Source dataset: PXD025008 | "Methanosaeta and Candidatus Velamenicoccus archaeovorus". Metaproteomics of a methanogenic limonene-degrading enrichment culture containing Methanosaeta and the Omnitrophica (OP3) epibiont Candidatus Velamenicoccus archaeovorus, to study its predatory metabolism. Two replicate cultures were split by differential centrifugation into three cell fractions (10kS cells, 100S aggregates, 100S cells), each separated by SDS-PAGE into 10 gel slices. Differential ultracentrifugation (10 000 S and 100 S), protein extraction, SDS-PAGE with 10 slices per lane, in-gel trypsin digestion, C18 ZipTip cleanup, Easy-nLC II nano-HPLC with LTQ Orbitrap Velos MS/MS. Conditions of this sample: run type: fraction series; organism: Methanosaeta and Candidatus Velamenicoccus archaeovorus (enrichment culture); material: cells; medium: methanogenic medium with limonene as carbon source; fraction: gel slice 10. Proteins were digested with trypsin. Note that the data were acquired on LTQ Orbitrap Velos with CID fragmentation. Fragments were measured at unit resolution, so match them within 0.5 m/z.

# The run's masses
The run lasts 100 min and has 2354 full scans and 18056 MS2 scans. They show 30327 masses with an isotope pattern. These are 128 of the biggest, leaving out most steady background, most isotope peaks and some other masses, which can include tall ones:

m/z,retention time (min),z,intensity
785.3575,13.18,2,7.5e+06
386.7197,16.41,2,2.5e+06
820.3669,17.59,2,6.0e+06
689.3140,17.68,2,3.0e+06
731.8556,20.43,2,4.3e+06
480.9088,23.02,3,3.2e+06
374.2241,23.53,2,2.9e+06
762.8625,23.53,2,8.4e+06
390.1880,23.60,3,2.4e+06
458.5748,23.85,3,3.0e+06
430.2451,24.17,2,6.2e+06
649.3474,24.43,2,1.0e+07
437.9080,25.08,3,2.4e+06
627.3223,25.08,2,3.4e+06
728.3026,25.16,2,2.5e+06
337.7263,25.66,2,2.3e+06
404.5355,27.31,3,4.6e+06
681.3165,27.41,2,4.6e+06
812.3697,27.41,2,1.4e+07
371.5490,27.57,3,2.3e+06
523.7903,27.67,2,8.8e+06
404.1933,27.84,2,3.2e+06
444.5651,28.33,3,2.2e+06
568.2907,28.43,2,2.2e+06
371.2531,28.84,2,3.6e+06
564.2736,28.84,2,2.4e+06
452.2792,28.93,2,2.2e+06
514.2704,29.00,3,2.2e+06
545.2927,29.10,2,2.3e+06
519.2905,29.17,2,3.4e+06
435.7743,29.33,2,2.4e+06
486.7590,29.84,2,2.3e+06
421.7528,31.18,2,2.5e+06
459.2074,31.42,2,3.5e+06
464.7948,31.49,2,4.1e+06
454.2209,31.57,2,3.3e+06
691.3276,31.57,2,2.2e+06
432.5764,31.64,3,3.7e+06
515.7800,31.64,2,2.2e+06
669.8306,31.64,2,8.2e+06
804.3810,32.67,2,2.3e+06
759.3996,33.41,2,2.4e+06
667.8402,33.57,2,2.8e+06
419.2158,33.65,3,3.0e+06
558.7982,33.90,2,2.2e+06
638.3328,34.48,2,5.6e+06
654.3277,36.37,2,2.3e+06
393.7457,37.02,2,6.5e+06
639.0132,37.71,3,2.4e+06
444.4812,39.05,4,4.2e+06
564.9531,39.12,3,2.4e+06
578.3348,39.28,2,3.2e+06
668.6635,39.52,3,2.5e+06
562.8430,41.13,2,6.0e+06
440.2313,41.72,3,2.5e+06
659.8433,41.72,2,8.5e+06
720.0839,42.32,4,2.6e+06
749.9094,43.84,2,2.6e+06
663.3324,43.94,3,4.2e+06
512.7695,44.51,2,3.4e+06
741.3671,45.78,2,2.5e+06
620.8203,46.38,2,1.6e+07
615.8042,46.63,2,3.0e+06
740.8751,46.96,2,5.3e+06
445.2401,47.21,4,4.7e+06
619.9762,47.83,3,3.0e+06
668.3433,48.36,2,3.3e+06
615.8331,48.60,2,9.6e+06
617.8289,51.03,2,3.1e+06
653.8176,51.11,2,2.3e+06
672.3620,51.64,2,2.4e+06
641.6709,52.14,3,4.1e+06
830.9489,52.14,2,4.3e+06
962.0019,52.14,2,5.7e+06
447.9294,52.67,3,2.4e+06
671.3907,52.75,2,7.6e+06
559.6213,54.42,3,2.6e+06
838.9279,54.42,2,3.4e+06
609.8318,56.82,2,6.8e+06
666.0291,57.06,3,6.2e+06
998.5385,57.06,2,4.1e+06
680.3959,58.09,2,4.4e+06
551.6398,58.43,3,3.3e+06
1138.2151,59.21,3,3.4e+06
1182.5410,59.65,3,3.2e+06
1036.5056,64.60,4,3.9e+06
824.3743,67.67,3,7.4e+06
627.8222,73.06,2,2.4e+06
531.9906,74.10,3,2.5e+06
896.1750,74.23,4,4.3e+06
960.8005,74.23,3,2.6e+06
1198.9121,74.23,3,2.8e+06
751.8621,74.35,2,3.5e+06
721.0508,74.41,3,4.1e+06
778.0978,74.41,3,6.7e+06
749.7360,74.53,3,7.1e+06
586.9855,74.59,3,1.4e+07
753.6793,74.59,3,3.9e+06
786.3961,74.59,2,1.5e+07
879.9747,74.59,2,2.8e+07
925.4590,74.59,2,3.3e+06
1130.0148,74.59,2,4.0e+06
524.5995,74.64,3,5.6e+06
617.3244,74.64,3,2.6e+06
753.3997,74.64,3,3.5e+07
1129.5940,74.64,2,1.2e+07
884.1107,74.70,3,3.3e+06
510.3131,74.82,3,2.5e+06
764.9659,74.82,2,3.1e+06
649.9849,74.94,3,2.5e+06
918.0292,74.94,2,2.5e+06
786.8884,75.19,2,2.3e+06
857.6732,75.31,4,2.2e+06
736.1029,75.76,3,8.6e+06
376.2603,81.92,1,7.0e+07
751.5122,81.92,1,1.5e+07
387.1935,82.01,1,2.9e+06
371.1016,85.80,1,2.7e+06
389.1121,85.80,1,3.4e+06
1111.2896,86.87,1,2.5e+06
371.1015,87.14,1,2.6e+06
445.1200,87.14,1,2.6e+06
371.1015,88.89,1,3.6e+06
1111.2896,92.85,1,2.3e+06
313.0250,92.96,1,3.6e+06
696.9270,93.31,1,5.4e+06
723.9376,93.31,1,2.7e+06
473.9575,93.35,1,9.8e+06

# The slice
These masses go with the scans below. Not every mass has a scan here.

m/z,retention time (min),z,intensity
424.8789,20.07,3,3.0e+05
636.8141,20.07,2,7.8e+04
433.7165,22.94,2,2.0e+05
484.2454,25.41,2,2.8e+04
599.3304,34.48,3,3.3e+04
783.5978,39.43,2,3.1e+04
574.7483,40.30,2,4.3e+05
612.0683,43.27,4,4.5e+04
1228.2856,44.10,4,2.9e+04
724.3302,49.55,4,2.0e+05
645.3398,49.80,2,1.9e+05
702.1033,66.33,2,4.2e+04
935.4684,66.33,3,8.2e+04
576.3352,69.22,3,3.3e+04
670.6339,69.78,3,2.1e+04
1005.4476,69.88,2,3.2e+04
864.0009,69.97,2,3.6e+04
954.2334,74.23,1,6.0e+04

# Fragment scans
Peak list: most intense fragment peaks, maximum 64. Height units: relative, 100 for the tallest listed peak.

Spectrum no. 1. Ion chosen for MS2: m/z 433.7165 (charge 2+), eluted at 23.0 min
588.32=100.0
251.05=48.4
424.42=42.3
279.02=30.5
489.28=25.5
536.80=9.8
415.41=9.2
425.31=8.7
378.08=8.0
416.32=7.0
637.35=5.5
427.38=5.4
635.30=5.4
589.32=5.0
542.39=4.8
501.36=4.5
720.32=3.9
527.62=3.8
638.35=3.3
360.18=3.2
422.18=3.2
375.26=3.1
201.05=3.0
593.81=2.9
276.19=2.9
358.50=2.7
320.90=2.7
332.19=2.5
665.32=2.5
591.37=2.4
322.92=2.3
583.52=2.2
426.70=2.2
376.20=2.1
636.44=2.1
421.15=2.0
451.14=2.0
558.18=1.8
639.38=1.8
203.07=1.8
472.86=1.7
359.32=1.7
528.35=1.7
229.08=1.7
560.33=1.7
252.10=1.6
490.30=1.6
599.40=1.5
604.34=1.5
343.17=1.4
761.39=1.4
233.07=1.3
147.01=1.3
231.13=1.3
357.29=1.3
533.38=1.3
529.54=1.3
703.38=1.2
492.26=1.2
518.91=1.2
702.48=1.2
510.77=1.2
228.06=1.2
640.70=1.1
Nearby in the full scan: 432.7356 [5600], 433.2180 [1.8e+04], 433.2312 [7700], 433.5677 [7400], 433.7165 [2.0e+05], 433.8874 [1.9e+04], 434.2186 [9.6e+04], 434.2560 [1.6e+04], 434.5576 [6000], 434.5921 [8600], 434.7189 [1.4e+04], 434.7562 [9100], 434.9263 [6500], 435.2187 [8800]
Matches:
* DYVNVEK: 99%
Explained peaks: 588.32: y5+ | 251.05: a2+ | 424.42: precursor-H2O++ | 279.02: b2+ | 489.28: y4+ | 378.08: b3+ | 589.32: y5+ iso1 | 720.32: b6+ | 360.18: b3-H2O+ | 375.26: y3+ | 276.19: y2+ | 591.37: b5+ | 490.30: y4+ iso1

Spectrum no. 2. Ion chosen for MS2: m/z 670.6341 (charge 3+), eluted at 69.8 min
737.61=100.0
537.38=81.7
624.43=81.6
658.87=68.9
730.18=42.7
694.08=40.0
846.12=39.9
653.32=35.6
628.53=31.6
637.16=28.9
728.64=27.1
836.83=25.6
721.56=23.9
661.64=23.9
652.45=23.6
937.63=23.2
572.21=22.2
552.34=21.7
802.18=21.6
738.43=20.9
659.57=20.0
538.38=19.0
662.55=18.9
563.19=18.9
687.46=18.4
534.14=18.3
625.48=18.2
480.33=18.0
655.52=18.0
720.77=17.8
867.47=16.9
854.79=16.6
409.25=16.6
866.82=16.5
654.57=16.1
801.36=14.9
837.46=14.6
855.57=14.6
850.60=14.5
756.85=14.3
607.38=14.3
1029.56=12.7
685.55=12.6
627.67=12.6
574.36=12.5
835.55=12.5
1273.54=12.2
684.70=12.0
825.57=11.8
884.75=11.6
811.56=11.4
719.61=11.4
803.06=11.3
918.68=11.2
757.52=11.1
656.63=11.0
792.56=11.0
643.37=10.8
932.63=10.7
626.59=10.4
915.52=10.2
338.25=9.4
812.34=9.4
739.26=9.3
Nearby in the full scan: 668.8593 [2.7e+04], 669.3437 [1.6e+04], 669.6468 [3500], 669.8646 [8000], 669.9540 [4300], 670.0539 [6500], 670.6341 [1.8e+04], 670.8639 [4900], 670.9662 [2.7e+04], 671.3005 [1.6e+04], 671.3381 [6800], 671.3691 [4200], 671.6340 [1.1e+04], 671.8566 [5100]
Matches:
* DGESYWETGTFLSGAAYR: 99%
Explained peaks: 737.61: y7+ or b13++ | 537.38: y5+ | 624.43: y6+ | 730.18: y13++ | 694.08: b12++ | 846.12: y15-H2O++ | 628.53: b11-H2O++ | 637.16: y12++ | 552.34: b5+ | 538.38: y5+ iso1 | 625.48: y6+ iso1 | 480.33: y4+ | 867.47: b7+ | 409.25: y3+ | 607.38: y6-NH3+ | 1273.54: b11+ | 811.56: y14++ | 918.68: b17++ | 792.56: b15-H2O++ | 338.25: y2+

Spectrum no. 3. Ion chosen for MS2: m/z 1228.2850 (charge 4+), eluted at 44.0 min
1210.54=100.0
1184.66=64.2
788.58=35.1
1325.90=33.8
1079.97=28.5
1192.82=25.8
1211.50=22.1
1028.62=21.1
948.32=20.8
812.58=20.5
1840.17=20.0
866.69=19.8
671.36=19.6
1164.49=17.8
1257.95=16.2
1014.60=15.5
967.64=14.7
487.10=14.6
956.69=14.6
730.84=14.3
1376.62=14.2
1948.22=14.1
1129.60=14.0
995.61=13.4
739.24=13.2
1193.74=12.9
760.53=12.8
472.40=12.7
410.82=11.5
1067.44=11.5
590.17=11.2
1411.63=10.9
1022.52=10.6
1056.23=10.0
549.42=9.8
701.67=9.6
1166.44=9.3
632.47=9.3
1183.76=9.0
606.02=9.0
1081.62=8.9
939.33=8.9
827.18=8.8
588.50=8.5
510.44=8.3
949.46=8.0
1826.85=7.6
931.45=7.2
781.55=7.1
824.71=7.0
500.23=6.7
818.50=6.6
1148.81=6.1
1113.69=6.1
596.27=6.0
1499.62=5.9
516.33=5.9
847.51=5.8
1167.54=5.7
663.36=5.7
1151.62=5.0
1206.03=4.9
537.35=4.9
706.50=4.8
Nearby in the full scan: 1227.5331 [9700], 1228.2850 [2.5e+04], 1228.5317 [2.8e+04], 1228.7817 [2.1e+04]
Matches: unassigned

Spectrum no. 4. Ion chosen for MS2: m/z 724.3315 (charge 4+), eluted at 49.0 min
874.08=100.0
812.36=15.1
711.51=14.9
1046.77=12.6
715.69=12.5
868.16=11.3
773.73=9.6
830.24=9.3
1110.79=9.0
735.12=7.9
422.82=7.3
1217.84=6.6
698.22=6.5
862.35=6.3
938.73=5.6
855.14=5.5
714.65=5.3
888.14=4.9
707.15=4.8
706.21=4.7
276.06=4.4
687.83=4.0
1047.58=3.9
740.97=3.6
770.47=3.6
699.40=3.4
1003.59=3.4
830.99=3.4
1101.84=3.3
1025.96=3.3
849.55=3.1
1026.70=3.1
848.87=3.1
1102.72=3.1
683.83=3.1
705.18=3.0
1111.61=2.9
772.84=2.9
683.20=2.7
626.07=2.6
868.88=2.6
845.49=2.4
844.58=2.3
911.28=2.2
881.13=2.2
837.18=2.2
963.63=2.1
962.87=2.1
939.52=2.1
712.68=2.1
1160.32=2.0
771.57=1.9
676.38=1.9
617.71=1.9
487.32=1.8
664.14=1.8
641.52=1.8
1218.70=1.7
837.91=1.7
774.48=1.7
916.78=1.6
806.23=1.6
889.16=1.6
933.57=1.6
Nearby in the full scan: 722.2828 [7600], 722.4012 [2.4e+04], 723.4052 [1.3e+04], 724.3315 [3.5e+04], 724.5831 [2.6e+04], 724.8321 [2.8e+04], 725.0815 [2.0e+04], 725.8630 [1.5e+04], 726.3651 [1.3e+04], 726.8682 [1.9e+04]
Matches:
* FQGQDVESETTEFYKFNGYHQSPR: 90%
Explained peaks: 874.08: y22+++ | 812.36: y20+++ | 868.16: y22-H2O+++ or y22-NH3+++ | 773.73: y19+++ | 1110.79: y18++ | 1217.84: y20++ | 276.06: b2+ | 1025.96: b17++ | 844.58: y7+ | 837.18: y13++ | 1160.32: y19++

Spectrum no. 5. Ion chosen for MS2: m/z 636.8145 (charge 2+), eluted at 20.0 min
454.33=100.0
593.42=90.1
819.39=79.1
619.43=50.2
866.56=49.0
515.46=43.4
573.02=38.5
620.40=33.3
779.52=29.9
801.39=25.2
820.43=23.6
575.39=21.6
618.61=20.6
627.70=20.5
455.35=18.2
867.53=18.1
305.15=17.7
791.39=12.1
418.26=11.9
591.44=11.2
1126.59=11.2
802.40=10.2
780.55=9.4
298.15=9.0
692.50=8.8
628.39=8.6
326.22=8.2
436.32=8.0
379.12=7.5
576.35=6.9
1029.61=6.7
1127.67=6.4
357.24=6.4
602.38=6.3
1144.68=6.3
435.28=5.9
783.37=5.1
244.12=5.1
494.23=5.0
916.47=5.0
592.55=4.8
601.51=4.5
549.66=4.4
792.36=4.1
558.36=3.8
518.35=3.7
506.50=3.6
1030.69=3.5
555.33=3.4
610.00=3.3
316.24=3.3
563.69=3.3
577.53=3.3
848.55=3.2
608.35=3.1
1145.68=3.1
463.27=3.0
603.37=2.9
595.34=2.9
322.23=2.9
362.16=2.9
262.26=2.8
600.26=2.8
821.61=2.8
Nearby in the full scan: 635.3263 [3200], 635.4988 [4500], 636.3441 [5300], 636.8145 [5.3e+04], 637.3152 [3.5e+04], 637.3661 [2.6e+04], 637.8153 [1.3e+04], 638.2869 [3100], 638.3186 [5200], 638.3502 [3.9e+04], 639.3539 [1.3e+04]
Matches:
* GADYSSTHPPLK: 99%
Explained peaks: 454.33: y4+ | 819.39: b8+ | 866.56: y8+ | 515.46: y9++ | 573.02: y10++ | 779.52: y7+ | 801.39: b8-H2O+ | 820.43: b8+ iso1 | 627.70: precursor-H2O++ | 455.35: y4+ iso1 | 867.53: y8+ iso1 | 791.39: a8+ | 591.44: y5+ | 1126.59: b11+ | 802.40: b8-H2O+ iso1 | 780.55: y7+ iso1 | 692.50: y6+ | 436.32: y4-H2O+ | 1029.61: y9+ | 357.24: y3+ | 1144.68: y10+ | 244.12: b3+ | 494.23: b5+ | 916.47: b9+ | 592.55: y5+ iso1 | 1030.69: y9+ iso1 | 848.55: y8-H2O+ | 608.35: y11++ | 1145.68: y10+ iso1

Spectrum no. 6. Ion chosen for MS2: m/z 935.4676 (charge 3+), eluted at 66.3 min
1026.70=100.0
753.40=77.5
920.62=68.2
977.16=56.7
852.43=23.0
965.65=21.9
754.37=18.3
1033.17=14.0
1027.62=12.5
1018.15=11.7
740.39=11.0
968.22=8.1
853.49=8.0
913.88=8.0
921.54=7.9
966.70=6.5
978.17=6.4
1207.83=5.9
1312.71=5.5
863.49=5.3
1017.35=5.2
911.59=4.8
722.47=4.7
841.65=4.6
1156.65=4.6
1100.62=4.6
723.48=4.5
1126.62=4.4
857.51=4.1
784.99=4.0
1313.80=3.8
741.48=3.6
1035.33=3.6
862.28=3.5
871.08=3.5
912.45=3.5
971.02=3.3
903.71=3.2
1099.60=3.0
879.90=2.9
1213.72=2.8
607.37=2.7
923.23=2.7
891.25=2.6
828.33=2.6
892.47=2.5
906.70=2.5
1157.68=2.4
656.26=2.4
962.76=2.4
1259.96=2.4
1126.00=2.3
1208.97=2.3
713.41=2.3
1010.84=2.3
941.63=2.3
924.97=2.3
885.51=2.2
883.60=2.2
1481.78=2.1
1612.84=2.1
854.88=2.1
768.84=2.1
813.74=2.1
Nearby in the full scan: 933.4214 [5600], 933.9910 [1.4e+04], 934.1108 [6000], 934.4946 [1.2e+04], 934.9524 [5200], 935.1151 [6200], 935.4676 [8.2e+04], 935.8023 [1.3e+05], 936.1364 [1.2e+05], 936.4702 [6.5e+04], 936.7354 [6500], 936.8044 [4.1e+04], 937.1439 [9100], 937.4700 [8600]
Matches:
* VATPANWPNNDFLGDQVIVPPPADEK: 90%
Explained peaks: 1026.70: b19++ | 753.40: y7+ | 920.62: b17++ | 977.16: b18++ | 852.43: y8+ | 965.65: y9+ | 754.37: y7+ iso1 | 1033.17: y19++ | 740.39: b7+ | 968.22: b18-H2O++ | 853.49: y8+ iso1 | 966.70: y9+ iso1 | 722.47: b7-H2O+ | 741.48: b7+ iso1 | 656.26: y6+ | 1612.84: b15+

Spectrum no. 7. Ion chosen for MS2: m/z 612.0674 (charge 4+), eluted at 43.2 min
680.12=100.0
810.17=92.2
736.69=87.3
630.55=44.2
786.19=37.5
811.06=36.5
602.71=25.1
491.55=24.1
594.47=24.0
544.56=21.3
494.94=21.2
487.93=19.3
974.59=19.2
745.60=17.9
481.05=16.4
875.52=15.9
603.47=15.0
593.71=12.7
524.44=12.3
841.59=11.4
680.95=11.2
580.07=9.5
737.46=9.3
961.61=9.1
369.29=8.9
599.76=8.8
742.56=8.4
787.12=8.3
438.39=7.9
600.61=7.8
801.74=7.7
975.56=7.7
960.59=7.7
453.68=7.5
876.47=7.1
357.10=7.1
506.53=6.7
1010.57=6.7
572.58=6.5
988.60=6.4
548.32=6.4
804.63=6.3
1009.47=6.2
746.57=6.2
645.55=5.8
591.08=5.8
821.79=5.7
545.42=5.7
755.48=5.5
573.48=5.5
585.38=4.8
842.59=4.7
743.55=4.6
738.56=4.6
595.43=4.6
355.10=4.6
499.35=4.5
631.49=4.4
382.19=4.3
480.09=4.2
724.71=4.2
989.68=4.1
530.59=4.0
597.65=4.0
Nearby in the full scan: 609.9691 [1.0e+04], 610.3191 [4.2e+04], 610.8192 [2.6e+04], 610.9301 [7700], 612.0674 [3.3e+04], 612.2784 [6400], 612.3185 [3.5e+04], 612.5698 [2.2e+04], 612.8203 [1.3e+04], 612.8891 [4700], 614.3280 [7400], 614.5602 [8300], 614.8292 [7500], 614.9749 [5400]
Matches:
* VKFEDNAAVIVDDEGVPKGSEVK: 85%
Explained peaks: 680.12: y13++ | 736.69: y14++ | 630.55: y12++ | 786.19: y15++ | 491.55: y14+++ | 544.56: b10++ | 487.93: b9++ | 974.59: b9+ | 875.52: b8+ | 593.71: b11++ | 524.44: y15+++ | 975.56: b9+ iso1 | 876.47: b8+ iso1

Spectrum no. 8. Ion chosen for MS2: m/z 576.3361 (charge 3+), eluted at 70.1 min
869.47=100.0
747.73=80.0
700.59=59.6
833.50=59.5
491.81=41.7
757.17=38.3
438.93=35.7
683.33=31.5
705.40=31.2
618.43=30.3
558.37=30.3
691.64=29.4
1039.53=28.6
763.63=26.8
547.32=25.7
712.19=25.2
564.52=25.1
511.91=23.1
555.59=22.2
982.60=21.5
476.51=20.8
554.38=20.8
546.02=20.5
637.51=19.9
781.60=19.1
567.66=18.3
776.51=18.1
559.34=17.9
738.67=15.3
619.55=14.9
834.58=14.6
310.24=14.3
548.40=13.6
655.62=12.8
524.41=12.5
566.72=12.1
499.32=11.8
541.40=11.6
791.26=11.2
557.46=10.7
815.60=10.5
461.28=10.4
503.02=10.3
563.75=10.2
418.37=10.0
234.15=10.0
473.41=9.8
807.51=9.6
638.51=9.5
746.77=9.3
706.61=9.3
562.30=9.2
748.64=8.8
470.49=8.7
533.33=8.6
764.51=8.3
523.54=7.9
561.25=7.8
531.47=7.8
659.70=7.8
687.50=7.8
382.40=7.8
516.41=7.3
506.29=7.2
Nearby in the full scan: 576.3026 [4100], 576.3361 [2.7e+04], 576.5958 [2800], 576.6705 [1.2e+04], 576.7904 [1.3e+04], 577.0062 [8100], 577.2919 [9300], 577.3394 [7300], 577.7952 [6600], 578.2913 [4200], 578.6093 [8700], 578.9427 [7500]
Matches:
* ITIPVIGSLGASAELASK: 99%
Explained peaks: 747.73: b16++ | 700.59: y15++ | 833.50: y9+ | 757.17: y16++ | 438.93: b9-H2O++ | 705.40: y7+ | 618.43: y6+ | 547.32: y5+ | 712.19: b15++ | 511.91: b11++ | 555.59: b12++ | 476.51: b10++ | 546.02: y12++ | 637.51: b6+ | 781.60: b8+ | 776.51: y8+ | 738.67: b16-H2O++ | 619.55: y6+ iso1 | 834.58: y9+ iso1 | 655.62: b14++ | 524.41: b5+ | 791.26: b17++ | 503.02: b11-H2O++ | 418.37: y4+ | 234.15: y2+ | 807.51: y17++ | 638.51: b6+ iso1 | 687.50: y7-H2O+ | 506.29: b5-H2O+

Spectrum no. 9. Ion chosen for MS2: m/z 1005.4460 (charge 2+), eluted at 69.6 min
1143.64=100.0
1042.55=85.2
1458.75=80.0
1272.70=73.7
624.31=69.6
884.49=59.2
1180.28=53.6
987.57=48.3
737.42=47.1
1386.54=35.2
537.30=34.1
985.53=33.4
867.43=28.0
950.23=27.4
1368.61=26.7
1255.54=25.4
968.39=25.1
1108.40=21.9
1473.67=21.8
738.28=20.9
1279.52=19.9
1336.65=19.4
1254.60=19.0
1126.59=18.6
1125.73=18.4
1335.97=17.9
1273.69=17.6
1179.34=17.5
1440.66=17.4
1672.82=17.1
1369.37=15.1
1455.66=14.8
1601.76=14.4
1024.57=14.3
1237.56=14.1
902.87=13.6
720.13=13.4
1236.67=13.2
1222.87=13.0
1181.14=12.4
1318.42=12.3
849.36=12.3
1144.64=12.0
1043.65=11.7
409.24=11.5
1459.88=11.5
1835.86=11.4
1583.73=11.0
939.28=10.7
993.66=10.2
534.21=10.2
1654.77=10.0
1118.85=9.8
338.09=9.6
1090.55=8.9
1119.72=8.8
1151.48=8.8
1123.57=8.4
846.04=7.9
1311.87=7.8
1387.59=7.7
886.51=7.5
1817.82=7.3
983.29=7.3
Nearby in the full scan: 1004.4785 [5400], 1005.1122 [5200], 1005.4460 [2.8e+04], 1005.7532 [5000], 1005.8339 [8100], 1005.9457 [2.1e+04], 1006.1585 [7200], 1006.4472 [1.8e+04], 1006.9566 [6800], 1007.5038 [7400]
Same neutral mass as scan 2, at another charge and at about the same time. Recurring here: scan 2's y2+, y3+, y5+ and y6+.
Matches:
* DGESYWETGTFLSGAAYR: 99%
Explained peaks: 1143.64: y11+ | 1042.55: y10+ | 1458.75: y13+ | 1272.70: y12+ | 624.31: y6+ | 884.49: y8+ | 737.42: y7+ | 1386.54: b12+ | 537.30: y5+ | 985.53: y9+ | 867.43: b7+ or y8-NH3+ | 1368.61: b12-H2O+ | 1255.54: b11-H2O+ | 968.39: b8+ | 1108.40: b10-H2O+ | 1473.67: b13+ | 738.28: b6+ | 1254.60: y12-H2O+ | 1126.59: y11-NH3+ or b10+ | 1273.69: y12+ iso1 | 1440.66: y13-H2O+ | 1672.82: b16+ | 1455.66: b13-H2O+ | 1601.76: b15+ | 1024.57: y10-H2O+ | 849.36: b7-H2O+ | 1144.64: y11+ iso1 | 1043.65: y10+ iso1 | 409.24: y3+ | 1459.88: y13+ iso1 | 1835.86: b17+ | 1583.73: b15-H2O+ | 534.21: b5-H2O+ | 1654.77: b16-H2O+ | 338.09: y2+ | 846.04: y15-H2O++ | 1387.59: b12+ iso1 | 1817.82: b17-H2O+

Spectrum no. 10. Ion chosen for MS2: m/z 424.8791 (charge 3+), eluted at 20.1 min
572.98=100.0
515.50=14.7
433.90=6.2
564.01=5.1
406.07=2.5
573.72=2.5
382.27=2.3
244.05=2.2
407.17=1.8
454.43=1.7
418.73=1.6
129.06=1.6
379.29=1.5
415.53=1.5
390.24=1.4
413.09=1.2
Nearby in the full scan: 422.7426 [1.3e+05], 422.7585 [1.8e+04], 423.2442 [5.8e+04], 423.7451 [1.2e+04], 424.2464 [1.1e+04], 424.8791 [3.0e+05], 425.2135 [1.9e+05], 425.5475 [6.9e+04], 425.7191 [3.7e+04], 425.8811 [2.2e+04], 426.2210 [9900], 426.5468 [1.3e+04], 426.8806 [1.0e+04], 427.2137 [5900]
The same neutral mass as scan 5, in a different charge state and at about the same time. The peaks in common include that scan's b3+, y9++ and y10++.
Matches:
* GADYSSTHPPLK: 99%
Explained peaks: 572.98: y10++ | 515.50: y9++ | 433.90: y8++ | 406.07: y11+++ | 244.05: b3+

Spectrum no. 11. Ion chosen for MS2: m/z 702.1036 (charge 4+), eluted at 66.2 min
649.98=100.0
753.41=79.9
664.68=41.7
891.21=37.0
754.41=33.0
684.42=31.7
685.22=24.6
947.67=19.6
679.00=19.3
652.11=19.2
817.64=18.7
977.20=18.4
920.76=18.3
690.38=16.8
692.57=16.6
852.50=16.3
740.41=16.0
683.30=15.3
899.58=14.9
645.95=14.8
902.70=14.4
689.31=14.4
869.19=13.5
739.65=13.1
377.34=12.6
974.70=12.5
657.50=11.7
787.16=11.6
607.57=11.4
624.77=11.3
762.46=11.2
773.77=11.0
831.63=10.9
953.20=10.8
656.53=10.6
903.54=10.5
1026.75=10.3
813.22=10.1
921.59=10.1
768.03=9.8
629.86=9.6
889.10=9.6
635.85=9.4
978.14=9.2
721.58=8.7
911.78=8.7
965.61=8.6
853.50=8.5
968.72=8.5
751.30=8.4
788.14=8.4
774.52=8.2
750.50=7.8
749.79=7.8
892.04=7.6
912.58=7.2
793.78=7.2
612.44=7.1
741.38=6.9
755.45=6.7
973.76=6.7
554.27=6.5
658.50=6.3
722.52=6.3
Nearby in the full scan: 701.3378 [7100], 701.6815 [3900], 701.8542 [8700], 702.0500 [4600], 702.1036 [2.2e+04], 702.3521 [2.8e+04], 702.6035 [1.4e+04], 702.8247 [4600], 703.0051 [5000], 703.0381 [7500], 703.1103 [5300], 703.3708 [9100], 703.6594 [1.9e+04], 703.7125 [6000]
Matches:
* VATPANWPNNDFLGDQVIVPPPADEK picked at isotope +1: 85%
Explained peaks: 753.41: y7+ | 754.41: y7+ iso1 | 977.20: b18++ | 920.76: b17++ | 852.50: y8+ | 740.41: b7+ | 739.65: y14++ | 656.53: y6+ | 1026.75: b19++ | 813.22: y15++ | 965.61: y9+ | 853.50: y8+ iso1 | 741.38: b7+ iso1 | 554.27: b6+

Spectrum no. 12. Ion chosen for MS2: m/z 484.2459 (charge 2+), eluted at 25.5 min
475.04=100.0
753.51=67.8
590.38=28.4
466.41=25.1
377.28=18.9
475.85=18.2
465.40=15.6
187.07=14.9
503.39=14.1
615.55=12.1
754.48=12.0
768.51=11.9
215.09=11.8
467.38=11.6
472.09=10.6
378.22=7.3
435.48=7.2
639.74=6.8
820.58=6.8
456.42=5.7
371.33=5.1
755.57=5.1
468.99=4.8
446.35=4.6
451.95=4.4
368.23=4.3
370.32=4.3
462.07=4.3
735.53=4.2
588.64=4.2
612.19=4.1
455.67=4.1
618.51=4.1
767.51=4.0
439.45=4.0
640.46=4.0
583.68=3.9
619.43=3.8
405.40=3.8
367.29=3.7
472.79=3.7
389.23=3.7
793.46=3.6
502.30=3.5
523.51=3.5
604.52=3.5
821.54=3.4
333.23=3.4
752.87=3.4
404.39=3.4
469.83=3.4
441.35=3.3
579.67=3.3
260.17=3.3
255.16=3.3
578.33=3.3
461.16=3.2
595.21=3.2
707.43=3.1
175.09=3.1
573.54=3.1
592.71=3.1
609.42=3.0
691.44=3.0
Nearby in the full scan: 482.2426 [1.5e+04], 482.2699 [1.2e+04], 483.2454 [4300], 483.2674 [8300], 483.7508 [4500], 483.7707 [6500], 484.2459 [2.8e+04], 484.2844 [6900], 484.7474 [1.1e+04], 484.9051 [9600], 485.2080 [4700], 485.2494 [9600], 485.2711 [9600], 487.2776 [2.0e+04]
Matches:
* DVYSGSAIR: 99%
Explained peaks: 475.04: precursor-H2O++ | 753.51: y7+ | 590.38: y6+ | 377.28: y7++ | 465.40: b4+ | 187.07: a2+ | 503.39: y5+ | 754.48: y7+ iso1 | 215.09: b2+ | 446.35: y4+ | 735.53: y7-H2O+ | 793.46: b8+ | 609.42: b6+

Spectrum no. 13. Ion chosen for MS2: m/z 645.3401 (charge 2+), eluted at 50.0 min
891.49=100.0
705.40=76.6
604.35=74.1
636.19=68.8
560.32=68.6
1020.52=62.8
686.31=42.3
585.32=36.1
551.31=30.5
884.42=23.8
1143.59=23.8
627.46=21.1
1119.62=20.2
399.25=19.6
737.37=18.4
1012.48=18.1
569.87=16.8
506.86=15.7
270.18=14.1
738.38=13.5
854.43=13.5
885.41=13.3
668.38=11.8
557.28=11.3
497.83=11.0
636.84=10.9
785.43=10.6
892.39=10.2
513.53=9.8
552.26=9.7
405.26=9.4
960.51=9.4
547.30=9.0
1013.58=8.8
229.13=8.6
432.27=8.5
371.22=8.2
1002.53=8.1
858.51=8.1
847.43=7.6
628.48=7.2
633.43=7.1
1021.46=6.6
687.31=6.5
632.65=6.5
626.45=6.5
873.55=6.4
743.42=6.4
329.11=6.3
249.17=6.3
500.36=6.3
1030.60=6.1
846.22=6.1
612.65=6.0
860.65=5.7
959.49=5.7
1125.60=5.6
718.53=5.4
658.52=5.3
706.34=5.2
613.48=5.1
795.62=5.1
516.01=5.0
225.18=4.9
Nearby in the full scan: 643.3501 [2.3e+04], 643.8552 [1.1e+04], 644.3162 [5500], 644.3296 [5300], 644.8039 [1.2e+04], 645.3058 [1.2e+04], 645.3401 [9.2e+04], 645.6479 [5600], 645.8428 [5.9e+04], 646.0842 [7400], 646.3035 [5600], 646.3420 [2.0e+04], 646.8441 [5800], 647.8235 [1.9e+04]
Matches:
* GIVEWTGDTALK: 99%
Explained peaks: 891.49: y8+ | 705.40: y7+ | 604.35: y6+ | 636.19: precursor-H2O++ | 560.32: y10++ | 1020.52: y9+ | 686.31: b6+ | 585.32: b5+ | 551.31: y10-H2O++ | 1143.59: b11+ | 1119.62: y10+ | 399.25: b4+ | 1012.48: b10-H2O+ | 270.18: b3+ | 668.38: b6-H2O+ | 557.28: a5+ | 892.39: y8+ iso1 | 547.30: y5+ | 1013.58: b10-H2O+ iso1 | 432.27: y4+ | 371.22: a4+ | 1002.53: y9-H2O+ or a10+ | 858.51: b8+ | 1021.46: y9+ iso1 | 873.55: y8-H2O+ | 743.42: b7+ | 1030.60: b10+ | 959.49: b9+ | 1125.60: b11-H2O+ | 706.34: y7+ iso1

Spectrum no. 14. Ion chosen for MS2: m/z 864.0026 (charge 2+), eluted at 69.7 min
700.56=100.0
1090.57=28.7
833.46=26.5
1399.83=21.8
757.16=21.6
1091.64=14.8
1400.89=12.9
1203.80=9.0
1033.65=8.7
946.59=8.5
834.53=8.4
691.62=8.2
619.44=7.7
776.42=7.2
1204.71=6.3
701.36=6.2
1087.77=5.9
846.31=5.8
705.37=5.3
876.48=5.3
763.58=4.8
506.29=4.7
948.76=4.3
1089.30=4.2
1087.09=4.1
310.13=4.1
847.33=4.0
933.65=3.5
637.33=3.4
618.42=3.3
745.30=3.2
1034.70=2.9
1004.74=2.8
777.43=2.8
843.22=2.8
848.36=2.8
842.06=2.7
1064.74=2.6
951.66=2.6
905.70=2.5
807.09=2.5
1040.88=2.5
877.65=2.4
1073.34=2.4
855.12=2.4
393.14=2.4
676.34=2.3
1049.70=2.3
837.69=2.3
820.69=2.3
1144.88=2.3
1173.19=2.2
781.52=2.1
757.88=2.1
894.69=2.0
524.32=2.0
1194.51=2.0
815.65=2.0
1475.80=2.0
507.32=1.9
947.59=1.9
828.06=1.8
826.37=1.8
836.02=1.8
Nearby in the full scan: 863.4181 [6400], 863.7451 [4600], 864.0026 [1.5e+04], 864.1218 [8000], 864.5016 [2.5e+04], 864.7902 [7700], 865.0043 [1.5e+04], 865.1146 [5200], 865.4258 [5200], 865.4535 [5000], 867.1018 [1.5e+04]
Same neutral mass as scan 8, in a different charge state and at about the same time. The peaks in common include scan 8's b6+, b8+, y6+, y7+, y8+, y9+, y15++ and y16++.
Matches:
* ITIPVIGSLGASAELASK: 99%
Explained peaks: 700.56: y15++ | 1090.57: y12+ | 833.46: y9+ | 1399.83: y15+ | 757.16: y16++ | 1400.89: y15+ iso1 | 1203.80: y13+ | 1033.65: y11+ | 946.59: y10+ | 834.53: y9+ iso1 | 691.62: y15-H2O++ | 619.44: b6-H2O+ | 776.42: y8+ | 1204.71: y13+ iso1 | 705.37: y7+ | 763.58: b8-H2O+ | 506.29: b5-H2O+ | 933.65: b10-H2O+ | 637.33: b6+ | 618.42: y6+ | 1034.70: y11+ iso1 | 1004.74: b11-H2O+ | 777.43: y8+ iso1 | 951.66: b10+ | 855.12: precursor-H2O++ | 781.52: b8+ | 894.69: b9+ | 524.32: b5+ | 1475.80: b16-H2O+ | 947.59: y10+ iso1

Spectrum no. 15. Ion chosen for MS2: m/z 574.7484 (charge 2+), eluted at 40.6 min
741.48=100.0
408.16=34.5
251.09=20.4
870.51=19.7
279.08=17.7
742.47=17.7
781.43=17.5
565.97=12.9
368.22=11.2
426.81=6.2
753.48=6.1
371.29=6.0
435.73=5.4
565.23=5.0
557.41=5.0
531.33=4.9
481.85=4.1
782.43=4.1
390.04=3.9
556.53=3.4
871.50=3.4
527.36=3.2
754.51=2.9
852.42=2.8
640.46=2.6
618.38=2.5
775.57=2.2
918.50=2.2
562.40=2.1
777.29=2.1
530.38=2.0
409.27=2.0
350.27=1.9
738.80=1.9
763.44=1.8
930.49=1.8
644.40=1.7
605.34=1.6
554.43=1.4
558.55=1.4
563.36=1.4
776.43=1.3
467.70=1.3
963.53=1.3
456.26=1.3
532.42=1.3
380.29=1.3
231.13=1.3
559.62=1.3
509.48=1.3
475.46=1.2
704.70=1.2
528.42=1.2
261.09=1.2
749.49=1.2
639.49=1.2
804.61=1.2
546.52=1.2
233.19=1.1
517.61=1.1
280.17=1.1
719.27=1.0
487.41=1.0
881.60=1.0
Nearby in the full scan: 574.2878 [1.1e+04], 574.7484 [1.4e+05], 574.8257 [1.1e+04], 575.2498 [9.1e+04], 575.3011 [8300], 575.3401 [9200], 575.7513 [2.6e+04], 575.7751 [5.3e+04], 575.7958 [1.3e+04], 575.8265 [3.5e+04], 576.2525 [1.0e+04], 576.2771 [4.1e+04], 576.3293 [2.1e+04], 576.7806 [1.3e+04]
Matches:
* DYEPLYHPD: 99%
Explained peaks: 741.48: y6+ | 408.16: b3+ | 251.09: a2+ | 870.51: y7+ | 279.08: b2+ | 742.47: y6+ iso1 | 781.43: b6+ | 565.97: precursor-H2O++ | 368.22: y3+ | 426.81: y7-H2O++ | 753.48: a6+ | 371.29: y6++ | 435.73: y7++ | 531.33: y4+ | 782.43: b6+ iso1 | 871.50: y7+ iso1 | 852.42: y7-H2O+ | 618.38: b5+ | 918.50: b7+ | 409.27: b3+ iso1 | 532.42: y4+ iso1

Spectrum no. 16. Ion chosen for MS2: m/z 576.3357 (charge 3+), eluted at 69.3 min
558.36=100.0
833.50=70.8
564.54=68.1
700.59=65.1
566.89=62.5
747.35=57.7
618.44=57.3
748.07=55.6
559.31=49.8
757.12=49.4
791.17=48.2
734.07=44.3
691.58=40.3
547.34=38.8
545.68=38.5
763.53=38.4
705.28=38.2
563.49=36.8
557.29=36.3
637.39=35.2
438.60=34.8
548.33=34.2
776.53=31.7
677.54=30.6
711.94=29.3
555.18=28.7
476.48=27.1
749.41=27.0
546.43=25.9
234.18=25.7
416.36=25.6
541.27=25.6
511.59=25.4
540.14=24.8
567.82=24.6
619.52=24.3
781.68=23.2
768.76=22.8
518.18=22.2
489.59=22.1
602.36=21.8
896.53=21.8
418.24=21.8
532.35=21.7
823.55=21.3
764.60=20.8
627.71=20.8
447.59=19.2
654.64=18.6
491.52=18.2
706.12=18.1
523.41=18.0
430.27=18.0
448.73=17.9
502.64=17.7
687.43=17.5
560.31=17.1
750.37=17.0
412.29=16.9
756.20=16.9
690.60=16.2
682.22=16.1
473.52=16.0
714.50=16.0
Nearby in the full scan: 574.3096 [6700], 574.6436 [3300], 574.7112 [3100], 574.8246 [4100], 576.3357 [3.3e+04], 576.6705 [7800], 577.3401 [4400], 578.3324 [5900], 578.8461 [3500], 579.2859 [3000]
The same precursor as scan 8. Shared peaks include scan 8's y5+, y6+, y7+, y8+, y9+, y12++, y15++ and y16++.
Matches:
* ITIPVIGSLGASAELASK: 99%
Explained peaks: 833.50: y9+ | 700.59: y15++ | 747.35: b16++ | 618.44: y6+ | 757.12: y16++ | 791.17: b17++ | 547.34: y5+ | 545.68: y12++ | 705.28: y7+ | 637.39: b6+ | 776.53: y8+ | 711.94: b15++ | 476.48: b10++ | 234.18: y2+ | 619.52: y6+ iso1 | 602.36: y13++ | 418.24: y4+ | 706.12: y7+ iso1 | 687.43: y7-H2O+

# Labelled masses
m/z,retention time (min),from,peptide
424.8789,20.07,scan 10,GADYSSTHPPLK
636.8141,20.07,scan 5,GADYSSTHPPLK
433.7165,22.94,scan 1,DYVNVEK
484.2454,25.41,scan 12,DVYSGSAIR
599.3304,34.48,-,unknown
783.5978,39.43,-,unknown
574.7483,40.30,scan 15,DYEPLYHPD
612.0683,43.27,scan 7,VKFEDNAAVIVDDEGVPKGSEVK
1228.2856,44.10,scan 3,unknown
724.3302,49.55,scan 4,FQGQDVESETTEFYKFNGYHQSPR
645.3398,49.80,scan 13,GIVEWTGDTALK
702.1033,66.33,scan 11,VATPANWPNNDFLGDQVIVPPPADEK picked at isotope +1
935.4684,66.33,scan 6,VATPANWPNNDFLGDQVIVPPPADEK
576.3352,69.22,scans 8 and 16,ITIPVIGSLGASAELASK
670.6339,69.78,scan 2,DGESYWETGTFLSGAAYR
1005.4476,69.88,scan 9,DGESYWETGTFLSGAAYR
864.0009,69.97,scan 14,ITIPVIGSLGASAELASK
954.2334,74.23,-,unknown